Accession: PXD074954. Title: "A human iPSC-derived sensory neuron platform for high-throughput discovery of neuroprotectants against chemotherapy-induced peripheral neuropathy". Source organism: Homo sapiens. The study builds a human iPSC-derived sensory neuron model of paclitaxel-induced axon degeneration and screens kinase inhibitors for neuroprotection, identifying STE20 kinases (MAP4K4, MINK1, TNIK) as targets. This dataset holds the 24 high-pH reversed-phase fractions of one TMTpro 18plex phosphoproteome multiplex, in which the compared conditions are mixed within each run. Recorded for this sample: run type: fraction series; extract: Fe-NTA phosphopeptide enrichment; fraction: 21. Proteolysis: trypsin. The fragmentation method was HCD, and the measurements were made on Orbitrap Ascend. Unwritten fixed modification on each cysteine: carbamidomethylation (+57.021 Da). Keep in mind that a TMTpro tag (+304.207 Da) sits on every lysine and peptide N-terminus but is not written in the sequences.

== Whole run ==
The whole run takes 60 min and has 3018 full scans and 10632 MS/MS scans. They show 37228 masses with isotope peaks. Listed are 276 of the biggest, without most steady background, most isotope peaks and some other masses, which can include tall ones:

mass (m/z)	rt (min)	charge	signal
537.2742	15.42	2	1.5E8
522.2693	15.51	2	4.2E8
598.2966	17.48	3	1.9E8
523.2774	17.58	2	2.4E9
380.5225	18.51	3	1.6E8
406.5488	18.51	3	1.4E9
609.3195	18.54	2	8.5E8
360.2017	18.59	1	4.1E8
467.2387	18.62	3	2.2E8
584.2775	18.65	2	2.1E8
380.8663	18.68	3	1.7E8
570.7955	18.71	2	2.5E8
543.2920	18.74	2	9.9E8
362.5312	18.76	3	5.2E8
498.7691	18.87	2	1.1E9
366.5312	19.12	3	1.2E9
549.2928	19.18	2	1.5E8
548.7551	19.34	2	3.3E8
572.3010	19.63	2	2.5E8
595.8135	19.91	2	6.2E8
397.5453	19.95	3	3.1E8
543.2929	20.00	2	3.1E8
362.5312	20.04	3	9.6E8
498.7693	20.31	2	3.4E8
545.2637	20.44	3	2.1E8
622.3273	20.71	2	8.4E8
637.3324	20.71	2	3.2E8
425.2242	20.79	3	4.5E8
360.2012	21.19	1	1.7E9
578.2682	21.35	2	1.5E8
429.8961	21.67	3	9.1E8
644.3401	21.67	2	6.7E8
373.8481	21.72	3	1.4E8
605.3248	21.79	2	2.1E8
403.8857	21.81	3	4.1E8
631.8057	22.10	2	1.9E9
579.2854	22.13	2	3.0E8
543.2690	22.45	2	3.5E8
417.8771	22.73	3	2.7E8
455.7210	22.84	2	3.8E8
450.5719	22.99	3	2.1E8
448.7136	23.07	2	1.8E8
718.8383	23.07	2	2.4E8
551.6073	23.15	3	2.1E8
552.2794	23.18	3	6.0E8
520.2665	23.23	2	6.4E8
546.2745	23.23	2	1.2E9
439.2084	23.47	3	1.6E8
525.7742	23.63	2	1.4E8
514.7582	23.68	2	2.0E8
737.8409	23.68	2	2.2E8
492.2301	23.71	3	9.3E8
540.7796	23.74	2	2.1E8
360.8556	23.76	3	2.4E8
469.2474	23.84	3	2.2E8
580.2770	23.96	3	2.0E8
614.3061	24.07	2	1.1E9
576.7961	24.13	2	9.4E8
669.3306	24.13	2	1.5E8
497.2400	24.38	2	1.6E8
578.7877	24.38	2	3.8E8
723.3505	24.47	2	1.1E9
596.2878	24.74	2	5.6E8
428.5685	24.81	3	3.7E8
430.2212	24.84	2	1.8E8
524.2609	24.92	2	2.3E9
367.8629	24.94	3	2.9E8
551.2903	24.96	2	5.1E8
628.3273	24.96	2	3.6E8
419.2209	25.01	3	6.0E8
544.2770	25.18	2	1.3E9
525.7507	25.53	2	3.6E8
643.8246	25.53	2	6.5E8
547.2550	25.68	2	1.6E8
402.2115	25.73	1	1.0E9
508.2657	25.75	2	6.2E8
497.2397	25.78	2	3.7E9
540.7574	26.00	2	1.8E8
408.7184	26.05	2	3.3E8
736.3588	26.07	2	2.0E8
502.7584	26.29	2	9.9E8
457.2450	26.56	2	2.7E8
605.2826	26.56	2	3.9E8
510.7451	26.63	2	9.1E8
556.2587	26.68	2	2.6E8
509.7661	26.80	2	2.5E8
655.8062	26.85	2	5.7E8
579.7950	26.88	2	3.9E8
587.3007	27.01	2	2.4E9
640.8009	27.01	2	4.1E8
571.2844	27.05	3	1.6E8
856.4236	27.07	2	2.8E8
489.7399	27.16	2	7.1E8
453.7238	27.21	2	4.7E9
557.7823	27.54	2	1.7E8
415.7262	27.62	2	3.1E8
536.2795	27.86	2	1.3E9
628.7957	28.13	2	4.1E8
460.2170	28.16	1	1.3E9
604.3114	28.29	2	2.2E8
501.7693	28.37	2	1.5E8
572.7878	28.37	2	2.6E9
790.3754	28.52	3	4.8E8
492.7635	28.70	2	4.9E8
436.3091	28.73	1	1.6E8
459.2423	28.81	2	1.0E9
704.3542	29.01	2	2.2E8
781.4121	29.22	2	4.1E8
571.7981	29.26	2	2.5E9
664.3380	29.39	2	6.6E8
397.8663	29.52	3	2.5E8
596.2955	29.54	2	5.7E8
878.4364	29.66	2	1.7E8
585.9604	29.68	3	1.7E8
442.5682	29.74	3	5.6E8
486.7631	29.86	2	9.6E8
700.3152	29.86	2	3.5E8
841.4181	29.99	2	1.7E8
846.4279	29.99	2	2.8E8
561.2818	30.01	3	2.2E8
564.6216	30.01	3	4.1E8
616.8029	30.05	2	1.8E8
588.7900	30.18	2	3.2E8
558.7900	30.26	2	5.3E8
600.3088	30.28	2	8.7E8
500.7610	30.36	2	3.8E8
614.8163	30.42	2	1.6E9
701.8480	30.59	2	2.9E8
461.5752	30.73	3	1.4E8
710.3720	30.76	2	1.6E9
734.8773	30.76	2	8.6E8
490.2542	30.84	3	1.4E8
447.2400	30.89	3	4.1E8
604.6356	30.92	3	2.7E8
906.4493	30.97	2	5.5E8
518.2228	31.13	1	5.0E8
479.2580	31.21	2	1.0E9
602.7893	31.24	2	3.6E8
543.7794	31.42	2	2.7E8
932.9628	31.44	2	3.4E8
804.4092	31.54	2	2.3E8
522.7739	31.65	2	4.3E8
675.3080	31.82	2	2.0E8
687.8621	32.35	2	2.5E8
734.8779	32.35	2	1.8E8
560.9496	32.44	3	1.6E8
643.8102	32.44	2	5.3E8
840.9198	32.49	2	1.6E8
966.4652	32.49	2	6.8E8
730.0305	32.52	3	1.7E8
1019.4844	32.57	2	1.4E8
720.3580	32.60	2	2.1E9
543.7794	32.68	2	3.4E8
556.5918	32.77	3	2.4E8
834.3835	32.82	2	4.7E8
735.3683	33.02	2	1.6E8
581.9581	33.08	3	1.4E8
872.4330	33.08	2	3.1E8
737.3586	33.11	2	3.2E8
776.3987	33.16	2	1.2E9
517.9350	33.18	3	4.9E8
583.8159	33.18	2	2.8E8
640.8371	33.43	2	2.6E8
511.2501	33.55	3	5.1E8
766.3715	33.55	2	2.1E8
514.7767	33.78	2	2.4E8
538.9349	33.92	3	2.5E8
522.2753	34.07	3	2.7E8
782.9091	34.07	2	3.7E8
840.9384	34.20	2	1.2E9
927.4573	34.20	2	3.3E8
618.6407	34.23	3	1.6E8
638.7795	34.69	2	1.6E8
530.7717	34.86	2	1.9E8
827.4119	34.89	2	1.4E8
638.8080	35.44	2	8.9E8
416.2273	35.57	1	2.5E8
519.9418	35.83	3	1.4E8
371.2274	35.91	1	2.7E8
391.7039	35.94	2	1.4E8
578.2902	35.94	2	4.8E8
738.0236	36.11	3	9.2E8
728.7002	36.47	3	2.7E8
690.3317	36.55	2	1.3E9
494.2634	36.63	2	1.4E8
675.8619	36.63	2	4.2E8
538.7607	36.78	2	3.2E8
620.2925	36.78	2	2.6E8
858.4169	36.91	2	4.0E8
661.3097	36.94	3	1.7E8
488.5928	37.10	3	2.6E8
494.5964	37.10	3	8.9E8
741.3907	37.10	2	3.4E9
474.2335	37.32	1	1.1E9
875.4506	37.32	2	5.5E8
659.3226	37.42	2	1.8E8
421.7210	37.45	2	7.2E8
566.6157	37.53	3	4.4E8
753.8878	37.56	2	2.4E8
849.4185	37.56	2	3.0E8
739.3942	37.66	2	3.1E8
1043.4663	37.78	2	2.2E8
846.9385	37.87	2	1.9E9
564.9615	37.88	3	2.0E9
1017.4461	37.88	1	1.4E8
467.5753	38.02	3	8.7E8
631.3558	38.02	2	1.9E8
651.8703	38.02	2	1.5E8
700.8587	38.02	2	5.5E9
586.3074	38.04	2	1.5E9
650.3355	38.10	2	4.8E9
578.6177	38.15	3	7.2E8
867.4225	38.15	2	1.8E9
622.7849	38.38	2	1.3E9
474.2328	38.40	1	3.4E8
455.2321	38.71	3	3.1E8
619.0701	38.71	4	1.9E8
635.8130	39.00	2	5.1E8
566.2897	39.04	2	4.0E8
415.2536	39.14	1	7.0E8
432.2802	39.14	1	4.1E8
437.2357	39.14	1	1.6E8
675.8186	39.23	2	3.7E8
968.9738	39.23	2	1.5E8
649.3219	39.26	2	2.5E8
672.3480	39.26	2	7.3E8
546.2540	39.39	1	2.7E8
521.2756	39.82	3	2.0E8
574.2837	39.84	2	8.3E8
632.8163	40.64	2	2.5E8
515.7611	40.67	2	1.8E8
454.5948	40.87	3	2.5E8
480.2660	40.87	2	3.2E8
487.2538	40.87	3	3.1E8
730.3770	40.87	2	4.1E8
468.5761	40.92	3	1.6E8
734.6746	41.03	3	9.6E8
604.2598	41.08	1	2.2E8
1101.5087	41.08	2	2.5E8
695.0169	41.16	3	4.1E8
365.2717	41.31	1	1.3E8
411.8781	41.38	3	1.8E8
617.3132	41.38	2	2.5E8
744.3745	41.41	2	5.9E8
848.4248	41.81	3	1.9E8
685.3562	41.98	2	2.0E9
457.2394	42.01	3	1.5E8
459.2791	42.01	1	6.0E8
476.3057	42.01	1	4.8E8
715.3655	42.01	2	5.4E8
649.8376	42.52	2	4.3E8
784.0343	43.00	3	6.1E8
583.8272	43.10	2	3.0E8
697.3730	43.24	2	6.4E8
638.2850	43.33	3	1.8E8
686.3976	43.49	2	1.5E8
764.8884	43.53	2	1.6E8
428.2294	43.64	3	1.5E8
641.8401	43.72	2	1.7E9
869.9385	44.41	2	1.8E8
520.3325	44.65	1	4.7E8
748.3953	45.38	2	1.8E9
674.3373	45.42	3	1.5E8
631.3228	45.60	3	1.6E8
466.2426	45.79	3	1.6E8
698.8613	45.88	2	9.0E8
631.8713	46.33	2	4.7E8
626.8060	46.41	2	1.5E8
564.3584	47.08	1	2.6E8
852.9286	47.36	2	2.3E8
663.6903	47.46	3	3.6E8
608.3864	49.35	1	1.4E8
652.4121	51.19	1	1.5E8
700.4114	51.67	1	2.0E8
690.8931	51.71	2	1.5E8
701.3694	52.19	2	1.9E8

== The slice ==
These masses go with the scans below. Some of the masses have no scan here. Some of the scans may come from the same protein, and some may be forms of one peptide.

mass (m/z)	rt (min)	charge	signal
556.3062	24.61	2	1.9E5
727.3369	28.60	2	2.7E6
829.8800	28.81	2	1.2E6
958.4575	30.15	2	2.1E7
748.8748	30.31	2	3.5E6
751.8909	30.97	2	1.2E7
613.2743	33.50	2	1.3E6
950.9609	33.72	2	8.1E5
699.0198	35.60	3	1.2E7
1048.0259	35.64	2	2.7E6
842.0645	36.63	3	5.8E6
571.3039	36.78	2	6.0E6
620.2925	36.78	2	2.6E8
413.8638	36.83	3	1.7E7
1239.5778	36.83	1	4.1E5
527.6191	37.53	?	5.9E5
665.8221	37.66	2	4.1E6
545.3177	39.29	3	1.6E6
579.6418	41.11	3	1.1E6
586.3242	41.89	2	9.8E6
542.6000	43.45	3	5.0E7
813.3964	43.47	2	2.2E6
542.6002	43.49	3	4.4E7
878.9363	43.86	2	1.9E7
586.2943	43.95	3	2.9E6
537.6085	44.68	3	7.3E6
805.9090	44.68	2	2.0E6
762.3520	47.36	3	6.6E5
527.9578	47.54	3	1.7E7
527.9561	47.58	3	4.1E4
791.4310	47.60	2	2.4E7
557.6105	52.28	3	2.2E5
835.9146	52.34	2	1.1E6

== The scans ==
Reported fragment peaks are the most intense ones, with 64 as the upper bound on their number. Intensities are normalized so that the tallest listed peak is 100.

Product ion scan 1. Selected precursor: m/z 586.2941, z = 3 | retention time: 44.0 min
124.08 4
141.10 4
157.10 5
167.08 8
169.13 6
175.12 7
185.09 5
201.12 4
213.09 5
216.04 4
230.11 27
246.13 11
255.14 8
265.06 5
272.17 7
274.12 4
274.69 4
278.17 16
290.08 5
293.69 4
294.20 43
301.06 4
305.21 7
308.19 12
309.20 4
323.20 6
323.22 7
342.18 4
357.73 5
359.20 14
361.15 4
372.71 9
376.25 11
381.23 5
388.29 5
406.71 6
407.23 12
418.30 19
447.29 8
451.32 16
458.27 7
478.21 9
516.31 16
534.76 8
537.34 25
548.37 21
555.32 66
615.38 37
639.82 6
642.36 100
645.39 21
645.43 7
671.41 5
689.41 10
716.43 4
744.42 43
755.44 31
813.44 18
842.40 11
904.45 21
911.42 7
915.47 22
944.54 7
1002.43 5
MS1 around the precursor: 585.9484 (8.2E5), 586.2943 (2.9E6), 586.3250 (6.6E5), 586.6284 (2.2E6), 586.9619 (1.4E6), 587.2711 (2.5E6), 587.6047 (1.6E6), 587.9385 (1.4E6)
Leading candidate: AAS(ph)VECISPVSPR
Reliability: near certain
From: SHC-transforming protein 3 (SHC3, Q92529)
Annotated peaks:
175.12: y1
272.17: y2
359.20: y3
458.27: y4
555.32: y5
278.17: y5++
642.36: y6
755.44: y7
915.47: y8
376.25: b1
447.29: b2
842.40: b5
1002.43: b6
255.14: y2-NH3
342.18: y3-NH3
516.31: b3-H3PO4
615.38: b4-H3PO4
744.42: b5-H3PO4
904.45: b6-H3PO4
157.10: internal-SP-CO
167.08: internal-SP-H2O
185.09: internal-SP
201.12: internal-IS
246.13: internal-CI-CO
274.12: internal-CI
290.08: internal-EC
361.15: internal-CIS
305.21: intact tag

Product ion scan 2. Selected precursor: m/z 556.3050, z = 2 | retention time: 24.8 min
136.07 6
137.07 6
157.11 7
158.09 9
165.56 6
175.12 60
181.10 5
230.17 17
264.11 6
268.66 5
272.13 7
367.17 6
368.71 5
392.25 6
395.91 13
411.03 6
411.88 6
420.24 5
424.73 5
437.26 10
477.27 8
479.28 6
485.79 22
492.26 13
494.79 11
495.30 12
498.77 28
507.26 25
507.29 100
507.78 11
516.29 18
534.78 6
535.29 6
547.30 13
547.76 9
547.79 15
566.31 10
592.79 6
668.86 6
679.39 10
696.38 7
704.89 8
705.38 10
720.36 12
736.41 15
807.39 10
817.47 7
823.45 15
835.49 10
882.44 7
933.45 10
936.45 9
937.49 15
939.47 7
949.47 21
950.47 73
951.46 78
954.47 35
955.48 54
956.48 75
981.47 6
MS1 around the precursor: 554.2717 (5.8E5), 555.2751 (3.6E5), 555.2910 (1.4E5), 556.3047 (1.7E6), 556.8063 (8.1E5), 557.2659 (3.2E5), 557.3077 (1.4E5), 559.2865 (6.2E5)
Leading candidate: SSSLGSNR
Reliability: near certain
From: Zinc finger CCCH domain-containing protein 13 (ZC3H13, Q5T200)
Annotated peaks:
175.12: y1
720.36: y7
392.25: b1
479.28: b2
566.31: b3
679.39: b4
736.41: b5
823.45: b6
937.49: b7
157.11: y1-H2O
158.09: y1-NH3
272.13: y2-NH3
547.30: precursor-H2O++
547.79: precursor-NH3++

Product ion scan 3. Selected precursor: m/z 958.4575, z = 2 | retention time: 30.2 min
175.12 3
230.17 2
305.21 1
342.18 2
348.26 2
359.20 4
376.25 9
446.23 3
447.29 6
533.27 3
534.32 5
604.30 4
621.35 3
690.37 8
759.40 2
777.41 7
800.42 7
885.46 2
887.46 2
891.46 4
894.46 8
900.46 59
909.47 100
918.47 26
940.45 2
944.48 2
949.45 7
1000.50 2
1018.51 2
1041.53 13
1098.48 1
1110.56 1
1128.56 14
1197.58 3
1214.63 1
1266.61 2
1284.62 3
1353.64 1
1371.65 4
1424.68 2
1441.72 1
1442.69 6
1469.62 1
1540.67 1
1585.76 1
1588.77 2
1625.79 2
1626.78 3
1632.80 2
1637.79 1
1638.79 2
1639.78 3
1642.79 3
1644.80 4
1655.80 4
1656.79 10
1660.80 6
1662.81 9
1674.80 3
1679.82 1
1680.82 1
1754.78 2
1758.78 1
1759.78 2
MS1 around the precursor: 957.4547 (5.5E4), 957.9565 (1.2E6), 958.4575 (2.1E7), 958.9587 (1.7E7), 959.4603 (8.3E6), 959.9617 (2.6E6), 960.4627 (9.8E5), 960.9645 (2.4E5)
Leading candidate: AASSS(ph)SPGSPVASSPSR
Reliability: very likely
Not ruled out: AASSSS(ph)PGSPVASSPSR [long shot]
Too few site-determining ions to place the modification firmly.
From: Golgi-specific brefeldin A-resistance guanine nucleotide exchange factor 1 (GBF1, Q92538)
Annotated peaks (top candidate):
175.12: y1
359.20: y3
446.23: y4
533.27: y5
604.30: y6
800.42: y8
887.46: y9
944.48: y10
1041.53: y11
1128.56: y12
1469.62: y15
1540.67: y16
376.25: b1
447.29: b2
534.32: b3
621.35: b4
342.18: y3-NH3
1110.56: y12-H2O
1197.58: y13-H3PO4
1284.62: y14-H3PO4
1371.65: y15-H3PO4
1442.69: y16-H3PO4
690.37: b5-H3PO4
777.41: b6-H3PO4
1018.51: b9-H3PO4
1098.48: b9-H2O
1214.63: b11-H3PO4
348.26: a1
909.47: precursor-H3PO4++
949.45: precursor-H2O++
305.21: intact tag

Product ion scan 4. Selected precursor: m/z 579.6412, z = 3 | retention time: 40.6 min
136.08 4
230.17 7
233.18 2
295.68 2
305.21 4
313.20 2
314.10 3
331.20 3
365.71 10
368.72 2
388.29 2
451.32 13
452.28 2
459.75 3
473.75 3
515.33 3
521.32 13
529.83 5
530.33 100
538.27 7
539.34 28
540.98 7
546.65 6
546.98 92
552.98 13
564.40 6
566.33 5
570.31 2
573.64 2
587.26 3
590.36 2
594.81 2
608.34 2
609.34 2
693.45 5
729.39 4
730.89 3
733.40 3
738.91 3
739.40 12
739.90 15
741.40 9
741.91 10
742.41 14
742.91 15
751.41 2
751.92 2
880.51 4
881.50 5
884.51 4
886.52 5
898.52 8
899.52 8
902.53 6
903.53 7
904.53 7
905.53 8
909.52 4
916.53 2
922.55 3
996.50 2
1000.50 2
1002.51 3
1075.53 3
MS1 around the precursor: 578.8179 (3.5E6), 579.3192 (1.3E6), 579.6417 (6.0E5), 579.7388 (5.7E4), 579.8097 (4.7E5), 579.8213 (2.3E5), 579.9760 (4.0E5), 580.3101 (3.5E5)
Leading candidate: REAS(ph)SEELK
Reliability: near certain
From: DnaJ homolog subfamily C member 11 (DNAJC11, Q9NVH1)
Annotated peaks:
451.32: y1
564.40: y2
693.45: y3
909.52: y5
590.36: b2
295.68: b2++
331.20: b3++
587.26: b7++
365.71: b4-H3PO4++
473.75: b6-H3PO4++
1075.53: b7-H3PO4
538.27: b7-H3PO4++
594.81: b8-H3PO4++
546.98: precursor-H3PO4+++
573.64: precursor-H2O+++
305.21: intact tag

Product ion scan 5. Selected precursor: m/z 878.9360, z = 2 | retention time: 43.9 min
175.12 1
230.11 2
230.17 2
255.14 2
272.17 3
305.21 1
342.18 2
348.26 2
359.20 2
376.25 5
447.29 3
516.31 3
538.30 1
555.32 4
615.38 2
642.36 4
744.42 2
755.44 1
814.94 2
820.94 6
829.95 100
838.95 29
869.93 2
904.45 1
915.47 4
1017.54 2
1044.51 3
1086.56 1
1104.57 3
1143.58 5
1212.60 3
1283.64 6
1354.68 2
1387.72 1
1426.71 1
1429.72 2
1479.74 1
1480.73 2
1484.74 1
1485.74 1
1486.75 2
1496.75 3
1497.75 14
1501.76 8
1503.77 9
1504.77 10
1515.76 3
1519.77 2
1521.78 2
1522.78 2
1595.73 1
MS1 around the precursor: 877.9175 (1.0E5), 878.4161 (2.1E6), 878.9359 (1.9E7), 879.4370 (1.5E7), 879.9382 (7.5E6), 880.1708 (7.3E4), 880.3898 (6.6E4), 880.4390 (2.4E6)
The same neutral mass as scan 1, at another charge and at about the same time. Shared peaks include scan 1's b2, y1, y2, y3, y5, y6, y7 and y8.
Leading candidate: AAS(ph)VECISPVSPR
Reliability: near certain
From: SHC-transforming protein 3 (SHC3, Q92529)
Annotated peaks:
175.12: y1
272.17: y2
359.20: y3
555.32: y5
642.36: y6
755.44: y7
915.47: y8
1044.51: y9
1143.58: y10
376.25: b1
447.29: b2
255.14: y2-NH3
342.18: y3-NH3
538.30: y5-NH3
1212.60: y11-H3PO4
1283.64: y12-H3PO4
516.31: b3-H3PO4
615.38: b4-H3PO4
744.42: b5-H3PO4
904.45: b6-H3PO4
1017.54: b7-H3PO4
1104.57: b8-H3PO4
1387.72: b11-H3PO4
348.26: a1
829.95: precursor-H3PO4++
869.93: precursor-H2O++
305.21: intact tag

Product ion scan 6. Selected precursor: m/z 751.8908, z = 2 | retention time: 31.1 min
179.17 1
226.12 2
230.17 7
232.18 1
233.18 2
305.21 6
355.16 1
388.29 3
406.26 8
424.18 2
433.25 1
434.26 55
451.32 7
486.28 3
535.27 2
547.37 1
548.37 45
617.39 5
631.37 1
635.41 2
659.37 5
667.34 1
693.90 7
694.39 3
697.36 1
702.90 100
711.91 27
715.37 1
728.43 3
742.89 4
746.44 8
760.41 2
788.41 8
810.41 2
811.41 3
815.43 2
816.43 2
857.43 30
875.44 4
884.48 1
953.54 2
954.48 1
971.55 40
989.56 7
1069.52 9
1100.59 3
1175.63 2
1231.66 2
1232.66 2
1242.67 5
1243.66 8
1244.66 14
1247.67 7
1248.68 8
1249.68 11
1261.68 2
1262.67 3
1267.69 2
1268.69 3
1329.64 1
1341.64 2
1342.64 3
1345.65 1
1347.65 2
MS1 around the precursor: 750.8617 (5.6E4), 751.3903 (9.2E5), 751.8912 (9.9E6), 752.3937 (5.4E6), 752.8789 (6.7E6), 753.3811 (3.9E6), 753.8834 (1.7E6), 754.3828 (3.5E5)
Leading candidate: EPQES(ph)PK
Reliability: near certain
From: Junctional cadherin 5-associated protein (JCAD, Q9P266)
Annotated peaks:
451.32: y1
548.37: y2
715.37: y3
1069.52: y6
535.27: y6++
434.26: b1
659.37: b3
788.41: b4
617.39: y3-H3PO4
697.36: y3-H2O
746.44: y4-H3PO4
971.55: y6-H3PO4
486.28: y6-H3PO4++
857.43: b5-H3PO4
954.48: b6-H3PO4
406.26: a1
631.37: a3
760.41: a4
702.90: precursor-H3PO4++
742.89: precursor-H2O++
226.12: internal-PQ
355.16: internal-PQE
305.21: intact tag

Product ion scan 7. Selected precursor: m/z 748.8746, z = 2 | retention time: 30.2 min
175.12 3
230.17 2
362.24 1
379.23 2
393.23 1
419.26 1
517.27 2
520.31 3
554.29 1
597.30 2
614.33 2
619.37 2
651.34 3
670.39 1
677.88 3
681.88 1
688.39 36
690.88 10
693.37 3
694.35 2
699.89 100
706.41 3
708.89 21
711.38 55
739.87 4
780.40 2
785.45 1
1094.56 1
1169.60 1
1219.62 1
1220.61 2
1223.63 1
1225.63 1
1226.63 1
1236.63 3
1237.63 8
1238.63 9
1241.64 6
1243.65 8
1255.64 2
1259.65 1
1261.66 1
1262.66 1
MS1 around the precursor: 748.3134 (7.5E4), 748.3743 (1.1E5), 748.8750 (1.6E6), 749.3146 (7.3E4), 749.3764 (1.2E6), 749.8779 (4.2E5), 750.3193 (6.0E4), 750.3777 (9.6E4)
Leading candidate: GGTVS(ph)PPPGTSR
Reliability: near certain
From: Mitogen-activated protein kinase kinase kinase 11 (MAP3K11, Q16584)
Annotated peaks:
175.12: y1
517.27: y5
614.33: y6
711.38: y7
362.24: b1
419.26: b2
520.31: b3
619.37: b4
597.30: y6-NH3
693.37: y7-H2O
694.35: y7-NH3
780.40: y8-H3PO4
688.39: b5-H3PO4
785.45: b6-H3PO4
699.89: precursor-H3PO4++
739.87: precursor-H2O++

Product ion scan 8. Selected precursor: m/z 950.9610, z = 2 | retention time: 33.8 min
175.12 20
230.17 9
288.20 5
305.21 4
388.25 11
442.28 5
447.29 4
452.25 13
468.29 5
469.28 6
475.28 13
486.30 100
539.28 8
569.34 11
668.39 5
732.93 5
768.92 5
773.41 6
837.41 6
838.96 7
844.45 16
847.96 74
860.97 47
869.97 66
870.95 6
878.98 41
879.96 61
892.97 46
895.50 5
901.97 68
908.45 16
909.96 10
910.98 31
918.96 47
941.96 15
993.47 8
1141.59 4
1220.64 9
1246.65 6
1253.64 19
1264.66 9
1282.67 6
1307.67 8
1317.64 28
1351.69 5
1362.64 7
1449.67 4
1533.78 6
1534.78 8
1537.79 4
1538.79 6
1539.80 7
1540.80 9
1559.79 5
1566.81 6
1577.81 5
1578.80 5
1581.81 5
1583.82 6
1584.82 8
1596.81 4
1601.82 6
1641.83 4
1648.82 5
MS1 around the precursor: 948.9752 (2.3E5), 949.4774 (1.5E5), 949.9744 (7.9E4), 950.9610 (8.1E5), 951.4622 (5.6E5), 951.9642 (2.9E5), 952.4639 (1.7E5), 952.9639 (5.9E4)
Leading candidate: M(ox)SPSGGAPQTT(ph)PTLR
Reliability: very likely
From: Uncharacterized protein KIAA1671 (KIAA1671, Q9BY89)
Annotated peaks:
175.12: y1
288.20: y2
486.30: y4
993.47: y8
1362.64: y13
1449.67: y14
452.25: b1
539.28: b2
837.41: b6
908.45: b7
468.29: y4-H2O
469.28: y4-NH3
569.34: y5-H3PO4
895.50: y8-H3PO4
1264.66: y13-H3PO4
1351.69: y14-H3PO4
475.28: b2-CH4SO
773.41: b6-CH4SO
844.45: b7-CH4SO
1317.64: b11-H3PO4
901.97: precursor-H3PO4++
918.96: precursor-CH4SO++
941.96: precursor-H2O++
305.21: intact tag

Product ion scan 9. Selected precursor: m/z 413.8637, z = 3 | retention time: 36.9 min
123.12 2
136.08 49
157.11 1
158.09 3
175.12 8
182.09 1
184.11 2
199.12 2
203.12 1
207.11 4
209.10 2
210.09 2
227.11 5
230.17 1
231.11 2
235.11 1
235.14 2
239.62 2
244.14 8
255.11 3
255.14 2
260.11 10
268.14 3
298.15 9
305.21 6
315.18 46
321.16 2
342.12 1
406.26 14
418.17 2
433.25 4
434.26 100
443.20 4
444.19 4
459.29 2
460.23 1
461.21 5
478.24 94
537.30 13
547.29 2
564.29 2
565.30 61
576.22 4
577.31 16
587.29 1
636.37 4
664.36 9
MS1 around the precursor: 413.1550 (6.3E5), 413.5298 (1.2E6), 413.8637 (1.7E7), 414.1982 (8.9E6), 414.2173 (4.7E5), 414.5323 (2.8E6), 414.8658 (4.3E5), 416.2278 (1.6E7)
Leading candidate: EMVYAS(ph)R
Reliability: near certain
From: SRC kinase signaling inhibitor 1 (SRCIN1, Q9C0H9)
Annotated peaks:
175.12: y1
342.12: y2
576.22: y4
434.26: b1
565.30: b2
664.36: b3
157.11: y1-H2O
158.09: y1-NH3
244.14: y2-H3PO4
315.18: y3-H3PO4
478.24: y4-H3PO4
239.62: y4-H3PO4++
577.31: y5-H3PO4
547.29: b2-H2O
406.26: a1
537.30: a2
636.37: a3
207.11: internal-YA-CO
235.11: internal-YA
136.08: immonium Y
305.21: intact tag

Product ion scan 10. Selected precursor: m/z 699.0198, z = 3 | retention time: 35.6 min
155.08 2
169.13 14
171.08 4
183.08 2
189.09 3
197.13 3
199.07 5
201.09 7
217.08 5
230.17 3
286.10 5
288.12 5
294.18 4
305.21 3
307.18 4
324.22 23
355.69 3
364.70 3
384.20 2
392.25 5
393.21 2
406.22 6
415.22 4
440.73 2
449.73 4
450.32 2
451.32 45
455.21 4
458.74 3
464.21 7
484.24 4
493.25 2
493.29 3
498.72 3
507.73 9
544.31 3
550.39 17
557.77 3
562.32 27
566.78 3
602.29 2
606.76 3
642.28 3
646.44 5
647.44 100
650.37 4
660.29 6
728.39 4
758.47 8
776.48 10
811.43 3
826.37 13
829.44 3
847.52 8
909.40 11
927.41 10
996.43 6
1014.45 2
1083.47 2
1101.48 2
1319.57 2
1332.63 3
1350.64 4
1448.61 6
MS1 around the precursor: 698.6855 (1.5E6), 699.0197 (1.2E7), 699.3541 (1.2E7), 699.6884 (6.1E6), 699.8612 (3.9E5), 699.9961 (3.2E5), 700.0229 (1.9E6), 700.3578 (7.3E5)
Leading candidate: STS(ph)PSTSSEAEPVK
Reliability: near certain
From: Isoform 2 of Serine/threonine-protein kinase MRCK alpha (CDC42BPA, Q5VT25-2)
Annotated peaks:
451.32: y1
550.39: y2
647.44: y3
324.22: y3++
776.48: y4
847.52: y5
392.25: b1
493.29: b2
660.29: b3
1319.57: b10
1448.61: b11
758.47: y4-H2O
562.32: b3-H3PO4
642.28: b3-H2O
826.37: b5-H2O
927.41: b6-H2O
1014.45: b7-H2O
1101.48: b8-H2O
1350.64: b11-H3PO4
169.13: internal-PV-CO
171.08: internal-ST-H2O
183.08: internal-EA-H2O
189.09: internal-ST
197.13: internal-PV
199.07: internal-SE-H2O
201.09: internal-EA
217.08: internal-SE
288.12: internal-SEA
305.21: intact tag

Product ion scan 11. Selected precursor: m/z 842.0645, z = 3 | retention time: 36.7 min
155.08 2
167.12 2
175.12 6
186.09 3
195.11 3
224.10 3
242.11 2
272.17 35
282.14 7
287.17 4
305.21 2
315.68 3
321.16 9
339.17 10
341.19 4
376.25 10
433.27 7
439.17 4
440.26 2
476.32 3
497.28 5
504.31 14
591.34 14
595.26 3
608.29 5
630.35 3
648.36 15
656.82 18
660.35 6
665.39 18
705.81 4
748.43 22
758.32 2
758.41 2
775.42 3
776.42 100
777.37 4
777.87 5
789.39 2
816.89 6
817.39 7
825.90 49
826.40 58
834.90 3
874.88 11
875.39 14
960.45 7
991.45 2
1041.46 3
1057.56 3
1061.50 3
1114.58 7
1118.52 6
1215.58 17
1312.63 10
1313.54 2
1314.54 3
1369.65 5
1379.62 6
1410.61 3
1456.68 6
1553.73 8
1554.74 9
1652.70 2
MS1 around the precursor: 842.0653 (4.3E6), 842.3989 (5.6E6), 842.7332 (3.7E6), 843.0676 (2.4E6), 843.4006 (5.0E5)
Leading candidate: AGASGQPPSGPPGTGNEYGVS(ph)PR
Reliability: near certain
From: Junctional cadherin 5-associated protein (JCAD, Q9P266)
Annotated peaks:
175.12: y1
272.17: y2
439.17: y3
595.26: y5
758.32: y6
1410.61: y13
705.81: y13++
874.88: y17++
376.25: b1
433.27: b2
504.31: b3
591.34: b4
648.36: b5
776.42: b6
1057.56: b9
1114.58: b10
341.19: y3-H3PO4
440.26: y4-H3PO4
497.28: y5-H3PO4
660.35: y6-H3PO4
789.39: y7-H3PO4
960.45: y9-H3PO4
1061.50: y10-H3PO4
1118.52: y11-H3PO4
1215.58: y12-H3PO4
608.29: y12-H3PO4++
1312.63: y13-H3PO4
656.82: y13-H3PO4++
1369.65: y14-H3PO4
1456.68: y15-H3PO4
1553.73: y16-H3PO4
777.37: y16-H3PO4++
825.90: y17-H3PO4++
630.35: b5-H2O
758.41: b6-H2O
476.32: a3
748.43: a6
155.08: internal-GP
167.12: internal-PP-CO
186.09: internal-GQ
195.11: internal-PP
224.10: internal-PSG-H2O
242.11: internal-PSG
282.14: internal-PPS
339.17: internal-PPSG
305.21: intact tag
777.87: y16-H3PO4++ isotope
826.40: y17-H3PO4++ isotope
875.39: y17++ isotope
1554.74: y16-H3PO4 isotope

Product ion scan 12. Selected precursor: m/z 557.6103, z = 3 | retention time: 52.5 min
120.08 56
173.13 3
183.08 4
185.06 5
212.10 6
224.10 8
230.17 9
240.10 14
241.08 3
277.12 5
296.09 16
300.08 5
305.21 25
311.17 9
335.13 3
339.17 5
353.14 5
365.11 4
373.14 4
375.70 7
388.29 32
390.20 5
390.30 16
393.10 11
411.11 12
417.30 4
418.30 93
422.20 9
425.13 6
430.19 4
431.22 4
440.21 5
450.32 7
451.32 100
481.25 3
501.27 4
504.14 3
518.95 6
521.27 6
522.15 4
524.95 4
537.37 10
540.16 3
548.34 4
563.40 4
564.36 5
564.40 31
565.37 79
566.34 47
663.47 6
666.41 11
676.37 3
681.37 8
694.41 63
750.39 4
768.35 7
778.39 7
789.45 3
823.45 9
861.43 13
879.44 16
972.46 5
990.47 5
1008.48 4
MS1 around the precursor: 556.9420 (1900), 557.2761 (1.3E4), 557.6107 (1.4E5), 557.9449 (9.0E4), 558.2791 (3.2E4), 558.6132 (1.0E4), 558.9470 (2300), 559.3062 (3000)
Leading candidate: LFEES(ph)DDK
Reliability: near certain
From: 17S U2 SnRNP complex component HTATSF1 (HTATSF1, O43719)
Annotated peaks:
451.32: y1
566.34: y2
681.37: y3
418.30: b1
565.37: b2
694.41: b3
823.45: b4
548.34: y2-H2O
750.39: y4-H3PO4
375.70: y4-H3PO4++
879.44: y5-H3PO4
1008.48: y6-H3PO4
390.30: a1
537.37: a2
666.41: a3
524.95: precursor-H3PO4+++
277.12: internal-FE
120.08: immonium F
305.21: intact tag

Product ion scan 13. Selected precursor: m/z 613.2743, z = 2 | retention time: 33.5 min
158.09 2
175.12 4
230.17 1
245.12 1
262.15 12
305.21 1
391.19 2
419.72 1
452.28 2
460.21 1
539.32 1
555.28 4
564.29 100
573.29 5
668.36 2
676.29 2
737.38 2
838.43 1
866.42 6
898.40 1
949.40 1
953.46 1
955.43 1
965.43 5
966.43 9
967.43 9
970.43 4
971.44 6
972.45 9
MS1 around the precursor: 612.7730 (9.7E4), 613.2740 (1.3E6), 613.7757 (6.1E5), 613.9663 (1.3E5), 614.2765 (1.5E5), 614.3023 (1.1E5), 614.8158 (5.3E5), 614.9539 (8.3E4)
Leading candidate: FSES(ph)ESR
Reliability: toss-up
From: Uncharacterized protein KIAA1671 (KIAA1671, Q9BY89), if the peptide is right
Annotated peaks:
175.12: y1
262.15: y2
391.19: y3
452.28: b1
539.32: b2
668.36: b3
158.09: y1-NH3
245.12: y2-NH3
460.21: y4-H3PO4
676.29: y6-H3PO4
737.38: b4-H3PO4
866.42: b5-H3PO4
953.46: b6-H3PO4
564.29: precursor-H3PO4++
305.21: intact tag

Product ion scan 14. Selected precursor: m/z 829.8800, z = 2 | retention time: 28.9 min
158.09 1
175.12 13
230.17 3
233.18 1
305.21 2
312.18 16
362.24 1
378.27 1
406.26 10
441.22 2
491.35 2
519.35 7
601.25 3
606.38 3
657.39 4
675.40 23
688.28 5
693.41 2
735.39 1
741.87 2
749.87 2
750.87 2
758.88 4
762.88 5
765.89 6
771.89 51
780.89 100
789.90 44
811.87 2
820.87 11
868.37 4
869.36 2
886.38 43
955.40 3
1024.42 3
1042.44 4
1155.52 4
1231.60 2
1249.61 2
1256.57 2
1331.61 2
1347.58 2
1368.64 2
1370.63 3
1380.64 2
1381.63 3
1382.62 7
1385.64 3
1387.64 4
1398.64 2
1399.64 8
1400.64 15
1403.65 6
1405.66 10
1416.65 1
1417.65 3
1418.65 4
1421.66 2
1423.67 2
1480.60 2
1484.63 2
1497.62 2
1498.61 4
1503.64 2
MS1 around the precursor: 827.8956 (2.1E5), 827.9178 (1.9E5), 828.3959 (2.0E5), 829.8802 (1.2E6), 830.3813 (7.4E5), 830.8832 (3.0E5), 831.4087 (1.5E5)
Leading candidate: TISS(ph)PTSCEHR
Reliability: near certain
From: Sprouty-related, EVH1 domain-containing protein 2 (SPRED2, Q7Z698)
Annotated peaks:
175.12: y1
312.18: y2
441.22: y3
601.25: y4
688.28: y5
886.38: y7
406.26: b1
519.35: b2
606.38: b3
1347.58: b9
1484.63: b10
158.09: y1-NH3
868.37: y7-H2O
869.36: y7-NH3
955.40: y8-H3PO4
1042.44: y9-H3PO4
1155.52: y10-H3PO4
675.40: b4-H3PO4
1249.61: b9-H3PO4
378.27: a1
491.35: a2
780.89: precursor-H3PO4++
820.87: precursor-H2O++
305.21: intact tag

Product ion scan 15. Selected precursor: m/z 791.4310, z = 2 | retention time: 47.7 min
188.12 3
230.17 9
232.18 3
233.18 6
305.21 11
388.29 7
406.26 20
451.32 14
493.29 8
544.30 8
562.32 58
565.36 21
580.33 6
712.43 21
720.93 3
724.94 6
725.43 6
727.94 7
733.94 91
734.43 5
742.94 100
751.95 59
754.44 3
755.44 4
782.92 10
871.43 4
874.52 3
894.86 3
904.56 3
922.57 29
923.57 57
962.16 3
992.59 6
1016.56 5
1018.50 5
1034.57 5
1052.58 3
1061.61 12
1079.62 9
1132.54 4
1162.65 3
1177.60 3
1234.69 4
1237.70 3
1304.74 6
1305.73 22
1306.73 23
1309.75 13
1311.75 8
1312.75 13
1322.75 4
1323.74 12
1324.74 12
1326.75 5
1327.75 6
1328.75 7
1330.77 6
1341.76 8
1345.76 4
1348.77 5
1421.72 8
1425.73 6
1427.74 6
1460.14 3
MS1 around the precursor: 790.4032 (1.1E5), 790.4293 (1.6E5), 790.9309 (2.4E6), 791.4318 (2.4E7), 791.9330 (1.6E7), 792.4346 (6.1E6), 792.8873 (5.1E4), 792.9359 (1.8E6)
Leading candidate: TSS(ph)PLFNK
Reliability: near certain
From: Uncharacterized protein KIAA1671 (KIAA1671, Q9BY89)
Annotated peaks:
451.32: y1
565.36: y2
712.43: y3
922.57: y5
406.26: b1
493.29: b2
562.32: b3-H3PO4
305.21: intact tag

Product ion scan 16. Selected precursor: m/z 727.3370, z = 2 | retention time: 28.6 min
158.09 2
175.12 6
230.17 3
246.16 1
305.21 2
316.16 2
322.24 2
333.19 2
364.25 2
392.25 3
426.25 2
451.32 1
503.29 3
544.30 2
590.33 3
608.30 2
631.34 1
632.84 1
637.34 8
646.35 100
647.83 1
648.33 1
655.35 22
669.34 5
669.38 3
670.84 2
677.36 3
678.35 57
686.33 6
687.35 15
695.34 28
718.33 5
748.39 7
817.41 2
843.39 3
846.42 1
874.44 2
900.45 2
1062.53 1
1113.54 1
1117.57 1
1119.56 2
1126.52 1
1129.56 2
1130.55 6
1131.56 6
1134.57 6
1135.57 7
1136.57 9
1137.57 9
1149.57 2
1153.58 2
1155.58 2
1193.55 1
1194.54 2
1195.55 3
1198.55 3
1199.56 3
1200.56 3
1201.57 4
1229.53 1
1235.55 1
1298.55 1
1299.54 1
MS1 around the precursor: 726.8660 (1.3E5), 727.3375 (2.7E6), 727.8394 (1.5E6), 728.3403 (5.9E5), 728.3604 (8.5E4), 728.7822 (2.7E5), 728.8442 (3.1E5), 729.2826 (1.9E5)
Leading candidate: SM(ox)S(ph)ASSGLSAR
Reliability: near certain
From: Isoform 2 of Serine/threonine-protein kinase MRCK alpha (CDC42BPA, Q5VT25-2) (or a close relative)
Annotated peaks:
175.12: y1
246.16: y2
333.19: y3
503.29: y5
590.33: y6
677.36: y7
748.39: y8
392.25: b1
158.09: y1-NH3
316.16: y3-NH3
817.41: y9-H3PO4
608.30: b3-H3PO4
364.25: a1
678.35: precursor-H3PO4++
695.34: precursor-CH4SO++
718.33: precursor-H2O++
305.21: intact tag

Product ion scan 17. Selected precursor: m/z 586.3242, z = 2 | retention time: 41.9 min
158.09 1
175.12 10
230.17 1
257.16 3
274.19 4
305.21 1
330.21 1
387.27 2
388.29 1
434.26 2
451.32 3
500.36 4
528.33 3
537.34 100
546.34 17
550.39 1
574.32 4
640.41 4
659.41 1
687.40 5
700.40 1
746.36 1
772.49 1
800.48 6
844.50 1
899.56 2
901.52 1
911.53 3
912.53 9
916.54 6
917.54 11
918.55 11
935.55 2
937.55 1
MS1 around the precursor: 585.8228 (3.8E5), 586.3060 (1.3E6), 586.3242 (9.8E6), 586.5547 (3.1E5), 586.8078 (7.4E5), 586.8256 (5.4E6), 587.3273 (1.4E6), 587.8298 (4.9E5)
Leading candidate: EGT(ph)LIVR
Reliability: near certain
From: Mitogen-activated protein kinase kinase kinase kinase 4 (MAP4K4, O95819) (or a close relative)
Annotated peaks:
175.12: y1
274.19: y2
387.27: y3
500.36: y4
434.26: b1
158.09: y1-NH3
257.16: y2-NH3
640.41: y6-H3PO4
574.32: b3-H3PO4
687.40: b4-H3PO4
800.48: b5-H3PO4
899.56: b6-H3PO4
537.34: precursor-H3PO4++
305.21: intact tag

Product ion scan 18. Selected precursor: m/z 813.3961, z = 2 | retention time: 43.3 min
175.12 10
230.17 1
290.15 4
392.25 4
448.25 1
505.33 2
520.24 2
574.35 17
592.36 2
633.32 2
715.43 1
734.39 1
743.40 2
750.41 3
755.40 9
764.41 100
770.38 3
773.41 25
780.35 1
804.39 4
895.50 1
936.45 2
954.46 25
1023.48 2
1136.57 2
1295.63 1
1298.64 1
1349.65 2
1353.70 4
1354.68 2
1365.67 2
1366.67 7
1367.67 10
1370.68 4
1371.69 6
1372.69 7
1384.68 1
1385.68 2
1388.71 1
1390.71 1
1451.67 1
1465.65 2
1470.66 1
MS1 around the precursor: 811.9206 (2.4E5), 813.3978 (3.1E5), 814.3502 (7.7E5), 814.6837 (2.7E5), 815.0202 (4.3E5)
Leading candidate: SLS(ph)PSHLTEDR
Reliability: very likely
From: Zinc finger CCCH domain-containing protein 13 (ZC3H13, Q5T200)
Annotated peaks:
175.12: y1
290.15: y2
520.24: y4
633.32: y5
770.38: y6
954.46: y8
392.25: b1
505.33: b2
1451.67: b10
936.45: y8-H2O
1023.48: y9-H3PO4
1136.57: y10-H3PO4
574.35: b3-H3PO4
895.50: b6-H3PO4
448.25: b6-H3PO4++
1353.70: b10-H3PO4
764.41: precursor-H3PO4++
804.39: precursor-H2O++

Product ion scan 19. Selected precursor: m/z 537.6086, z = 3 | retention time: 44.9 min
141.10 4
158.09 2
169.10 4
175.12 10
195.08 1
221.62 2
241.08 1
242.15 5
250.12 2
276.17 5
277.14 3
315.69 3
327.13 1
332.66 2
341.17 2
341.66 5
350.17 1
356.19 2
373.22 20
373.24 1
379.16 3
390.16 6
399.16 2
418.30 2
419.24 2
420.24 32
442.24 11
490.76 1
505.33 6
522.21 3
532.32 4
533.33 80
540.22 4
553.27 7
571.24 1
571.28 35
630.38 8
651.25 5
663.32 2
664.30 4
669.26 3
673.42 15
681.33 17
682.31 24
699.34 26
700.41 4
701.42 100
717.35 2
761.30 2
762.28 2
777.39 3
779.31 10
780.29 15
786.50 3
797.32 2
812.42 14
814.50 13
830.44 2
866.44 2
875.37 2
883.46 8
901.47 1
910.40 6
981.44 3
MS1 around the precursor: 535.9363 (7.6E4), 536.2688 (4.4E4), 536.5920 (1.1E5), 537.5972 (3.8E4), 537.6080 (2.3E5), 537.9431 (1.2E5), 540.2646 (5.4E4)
Leading candidate: DLPAIQES(ph)PTR
Reliability: near certain
From: Regulator of G-protein signaling 3 (RGS3, P49796)
Annotated peaks:
175.12: y1
276.17: y2
373.22: y3
540.22: y4
669.26: y5
797.32: y6
399.16: y6++
910.40: y7
981.44: y8
420.24: b1
533.33: b2
630.38: b3
701.42: b4
814.50: b5
158.09: y1-NH3
356.19: y3-NH3
442.24: y4-H3PO4
522.21: y4-H2O
221.62: y4-H3PO4++
571.28: y5-H3PO4
651.25: y5-H2O
699.34: y6-H3PO4
779.31: y6-H2O
780.29: y6-NH3
350.17: y6-H3PO4++
390.16: y6-H2O++
812.42: y7-H3PO4
883.46: y8-H3PO4
490.76: y9-H3PO4++
505.33: a2
673.42: a4
786.50: a5
141.10: internal-PA-CO
169.10: internal-PA
242.15: internal-IQ

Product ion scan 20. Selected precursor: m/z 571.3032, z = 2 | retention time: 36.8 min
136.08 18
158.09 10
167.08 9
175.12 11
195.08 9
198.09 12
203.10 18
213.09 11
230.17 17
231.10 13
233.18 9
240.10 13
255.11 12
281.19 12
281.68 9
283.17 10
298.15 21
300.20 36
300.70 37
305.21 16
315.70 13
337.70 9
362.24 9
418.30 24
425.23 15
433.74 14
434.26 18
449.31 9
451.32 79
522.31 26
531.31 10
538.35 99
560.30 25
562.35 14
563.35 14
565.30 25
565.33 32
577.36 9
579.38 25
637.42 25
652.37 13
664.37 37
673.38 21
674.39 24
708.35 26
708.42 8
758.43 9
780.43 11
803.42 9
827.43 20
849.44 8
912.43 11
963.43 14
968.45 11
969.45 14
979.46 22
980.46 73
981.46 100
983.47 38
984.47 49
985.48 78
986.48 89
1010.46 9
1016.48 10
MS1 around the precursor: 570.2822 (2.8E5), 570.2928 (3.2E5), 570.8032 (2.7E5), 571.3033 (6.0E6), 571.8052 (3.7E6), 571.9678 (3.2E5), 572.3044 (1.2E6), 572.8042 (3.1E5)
Leading candidate: EMVYAS(-h2o)R
Reliability: toss-up
From: SRC kinase signaling inhibitor 1 (SRCIN1, Q9C0H9), if the peptide is right
Annotated peaks:
175.12: y1
708.35: y6
434.26: b1
565.30: b2
664.37: b3
827.43: b4
158.09: y1-NH3
298.15: y3-NH3
136.08: immonium Y
305.21: intact tag

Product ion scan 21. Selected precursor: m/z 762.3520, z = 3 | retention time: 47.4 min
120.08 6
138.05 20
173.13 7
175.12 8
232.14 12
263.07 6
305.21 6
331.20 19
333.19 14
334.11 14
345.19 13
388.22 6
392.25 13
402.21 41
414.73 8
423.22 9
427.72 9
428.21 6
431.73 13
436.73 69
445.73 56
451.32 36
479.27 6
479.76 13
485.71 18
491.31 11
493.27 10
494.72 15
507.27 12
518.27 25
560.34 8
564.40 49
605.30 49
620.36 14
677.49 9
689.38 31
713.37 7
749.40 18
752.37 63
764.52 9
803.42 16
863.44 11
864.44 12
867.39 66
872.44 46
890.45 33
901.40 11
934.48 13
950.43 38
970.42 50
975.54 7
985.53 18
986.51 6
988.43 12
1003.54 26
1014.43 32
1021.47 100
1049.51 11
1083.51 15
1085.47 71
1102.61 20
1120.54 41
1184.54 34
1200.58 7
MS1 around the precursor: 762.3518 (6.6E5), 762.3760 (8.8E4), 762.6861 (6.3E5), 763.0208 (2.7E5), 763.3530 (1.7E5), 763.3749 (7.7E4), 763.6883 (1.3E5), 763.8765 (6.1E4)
Leading candidate: SVS(ph)ENSLVAM(ox)DFSGQTGR
Reliability: near certain
From: Growth factor receptor-bound protein 10 (GRB10, Q13322)
Annotated peaks:
175.12: y1
232.14: y2
333.19: y3
518.27: y5
605.30: y6
752.37: y7
867.39: y8
1014.43: y9
1085.47: y10
1184.54: y11
392.25: b1
491.31: b2
901.40: b5
988.43: b6
1200.58: b8
950.43: y9-CH4SO
1021.47: y10-CH4SO
1120.54: y11-CH4SO
560.34: b3-H3PO4
689.38: b4-H3PO4
803.42: b5-H3PO4
890.45: b6-H3PO4
970.42: b6-H2O
1003.54: b7-H3PO4
1083.51: b7-H2O
1102.61: b8-H3PO4
263.07: internal-M(ox)D
334.11: internal-AM(ox)D
120.08: immonium F
305.21: intact tag

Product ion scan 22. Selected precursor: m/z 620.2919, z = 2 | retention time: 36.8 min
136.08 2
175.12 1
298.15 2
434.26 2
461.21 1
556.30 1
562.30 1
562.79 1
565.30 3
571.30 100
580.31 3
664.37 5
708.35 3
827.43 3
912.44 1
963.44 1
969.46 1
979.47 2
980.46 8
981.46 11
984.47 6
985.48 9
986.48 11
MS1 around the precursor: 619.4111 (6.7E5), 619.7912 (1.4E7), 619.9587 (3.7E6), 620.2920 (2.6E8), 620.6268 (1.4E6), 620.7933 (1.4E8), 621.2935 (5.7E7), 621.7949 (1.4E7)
The same neutral mass as scan 9, in a different charge state and at about the same time. Recurring here: that scan's b1, b2, b3 and y1.
Leading candidate: EMVYAS(ph)R
Reliability: near certain
From: SRC kinase signaling inhibitor 1 (SRCIN1, Q9C0H9)
Annotated peaks:
175.12: y1
434.26: b1
565.30: b2
664.37: b3
827.43: b4
708.35: y6-H3PO4
571.30: precursor-H3PO4++
136.08: immonium Y

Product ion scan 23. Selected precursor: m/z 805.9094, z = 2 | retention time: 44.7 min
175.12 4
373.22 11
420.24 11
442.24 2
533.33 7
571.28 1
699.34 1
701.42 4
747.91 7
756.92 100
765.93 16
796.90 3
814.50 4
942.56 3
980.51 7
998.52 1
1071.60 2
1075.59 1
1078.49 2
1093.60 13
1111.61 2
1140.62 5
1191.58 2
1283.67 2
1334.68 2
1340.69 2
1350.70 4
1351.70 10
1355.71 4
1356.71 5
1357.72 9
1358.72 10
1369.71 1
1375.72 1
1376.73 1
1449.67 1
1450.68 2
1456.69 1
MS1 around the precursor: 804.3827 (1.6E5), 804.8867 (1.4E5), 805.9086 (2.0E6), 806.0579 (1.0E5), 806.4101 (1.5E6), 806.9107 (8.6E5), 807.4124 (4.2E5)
The same neutral mass as scan 19, at another charge and at about the same time. The peaks in common include that scan's b1, b2, b4, b5, y1 and y3.
Leading candidate: DLPAIQES(ph)PTR
Reliability: near certain
From: Regulator of G-protein signaling 3 (RGS3, P49796)
Annotated peaks:
175.12: y1
373.22: y3
1078.49: y9
1191.58: y10
420.24: b1
533.33: b2
701.42: b4
814.50: b5
942.56: b6
1071.60: b7
442.24: y4-H3PO4
571.28: y5-H3PO4
699.34: y6-H3PO4
980.51: y9-H3PO4
1093.60: y10-H3PO4
1140.62: b8-H3PO4
756.92: precursor-H3PO4++
796.90: precursor-H2O++

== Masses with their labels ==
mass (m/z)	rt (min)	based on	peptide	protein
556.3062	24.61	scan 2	SSSLGSNR	ZC3H13
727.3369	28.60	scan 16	SM(ox)S(ph)ASSGLSAR	CDC42BPA (or a close relative)
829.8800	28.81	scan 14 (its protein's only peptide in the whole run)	TISS(ph)PTSCEHR	SPRED2 (rests on one peptide)
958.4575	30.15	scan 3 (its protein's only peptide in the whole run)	AASSS(ph)SPGSPVASSPSR (site uncertain)	GBF1 (rests on one peptide)
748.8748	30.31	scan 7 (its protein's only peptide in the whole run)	GGTVS(ph)PPPGTSR	MAP3K11 (rests on one peptide)
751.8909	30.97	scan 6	EPQES(ph)PK	JCAD
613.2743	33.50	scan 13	FSES(ph)ESR (uncertain)	KIAA1671, if the peptide is right
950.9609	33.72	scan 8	M(ox)SPSGGAPQTT(ph)PTLR	KIAA1671
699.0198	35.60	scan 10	STS(ph)PSTSSEAEPVK	CDC42BPA
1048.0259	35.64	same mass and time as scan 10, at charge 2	STS(ph)PSTSSEAEPVK	CDC42BPA
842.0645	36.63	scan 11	AGASGQPPSGPPGTGNEYGVS(ph)PR	JCAD
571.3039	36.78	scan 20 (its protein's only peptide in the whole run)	EMVYAS(-h2o)R (only a guess)	SRCIN1, if the peptide is right (rests on one peptide)
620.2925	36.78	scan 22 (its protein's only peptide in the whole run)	EMVYAS(ph)R	SRCIN1 (rests on one peptide)
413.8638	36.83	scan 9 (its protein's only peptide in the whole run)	EMVYAS(ph)R	SRCIN1 (rests on one peptide)
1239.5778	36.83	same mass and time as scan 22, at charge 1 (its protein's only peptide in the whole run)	EMVYAS(ph)R	SRCIN1 (rests on one peptide)
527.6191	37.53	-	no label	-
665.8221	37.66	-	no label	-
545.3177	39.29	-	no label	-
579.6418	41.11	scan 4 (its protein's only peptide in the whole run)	REAS(ph)SEELK	DNAJC11 (rests on one peptide)
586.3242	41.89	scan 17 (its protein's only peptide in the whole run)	EGT(ph)LIVR	MAP4K4 (or a close relative) (rests on one peptide)
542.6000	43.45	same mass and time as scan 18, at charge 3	SLS(ph)PSHLTEDR	ZC3H13
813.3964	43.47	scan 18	SLS(ph)PSHLTEDR	ZC3H13
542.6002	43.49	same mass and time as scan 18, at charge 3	SLS(ph)PSHLTEDR	ZC3H13
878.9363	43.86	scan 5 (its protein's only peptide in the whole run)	AAS(ph)VECISPVSPR	SHC3 (rests on one peptide)
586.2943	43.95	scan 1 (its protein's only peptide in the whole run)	AAS(ph)VECISPVSPR	SHC3 (rests on one peptide)
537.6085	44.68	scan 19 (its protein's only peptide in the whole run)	DLPAIQES(ph)PTR	RGS3 (rests on one peptide)
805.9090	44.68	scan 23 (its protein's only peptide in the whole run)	DLPAIQES(ph)PTR	RGS3 (rests on one peptide)
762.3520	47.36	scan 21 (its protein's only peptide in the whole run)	SVS(ph)ENSLVAM(ox)DFSGQTGR	GRB10 (rests on one peptide)
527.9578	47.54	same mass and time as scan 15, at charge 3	TSS(ph)PLFNK	KIAA1671
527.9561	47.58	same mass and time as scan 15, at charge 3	TSS(ph)PLFNK	KIAA1671
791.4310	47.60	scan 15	TSS(ph)PLFNK	KIAA1671
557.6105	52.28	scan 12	LFEES(ph)DDK	HTATSF1
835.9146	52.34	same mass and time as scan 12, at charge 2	LFEES(ph)DDK	HTATSF1

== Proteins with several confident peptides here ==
- Scans 2 and 18: 2 peptides of Zinc finger CCCH domain-containing protein 13 (ZC3H13, Q5T200). These scans cover residues 875-885 and 1189-1196 of its 1668 residues.
- Scans 6 and 11: 2 peptides of Junctional cadherin 5-associated protein (JCAD, Q9P266). These scans cover residues 380-402 and 998-1004 of its 1359 residues.
- Scans 8 and 15: 2 peptides of Uncharacterized protein KIAA1671 (KIAA1671, Q9BY89). These scans cover residues 126-133 and 1153-1167 of its 1806 residues. Scan 13 may belong here too.
- Scans 10 and 16: 2 peptides of Isoform 2 of Serine/threonine-protein kinase MRCK alpha (CDC42BPA, Q5VT25-2). These scans cover residues 990-1003 and 1649-1659 of its 1754 residues. 1 of the peptides could also come from a close relative.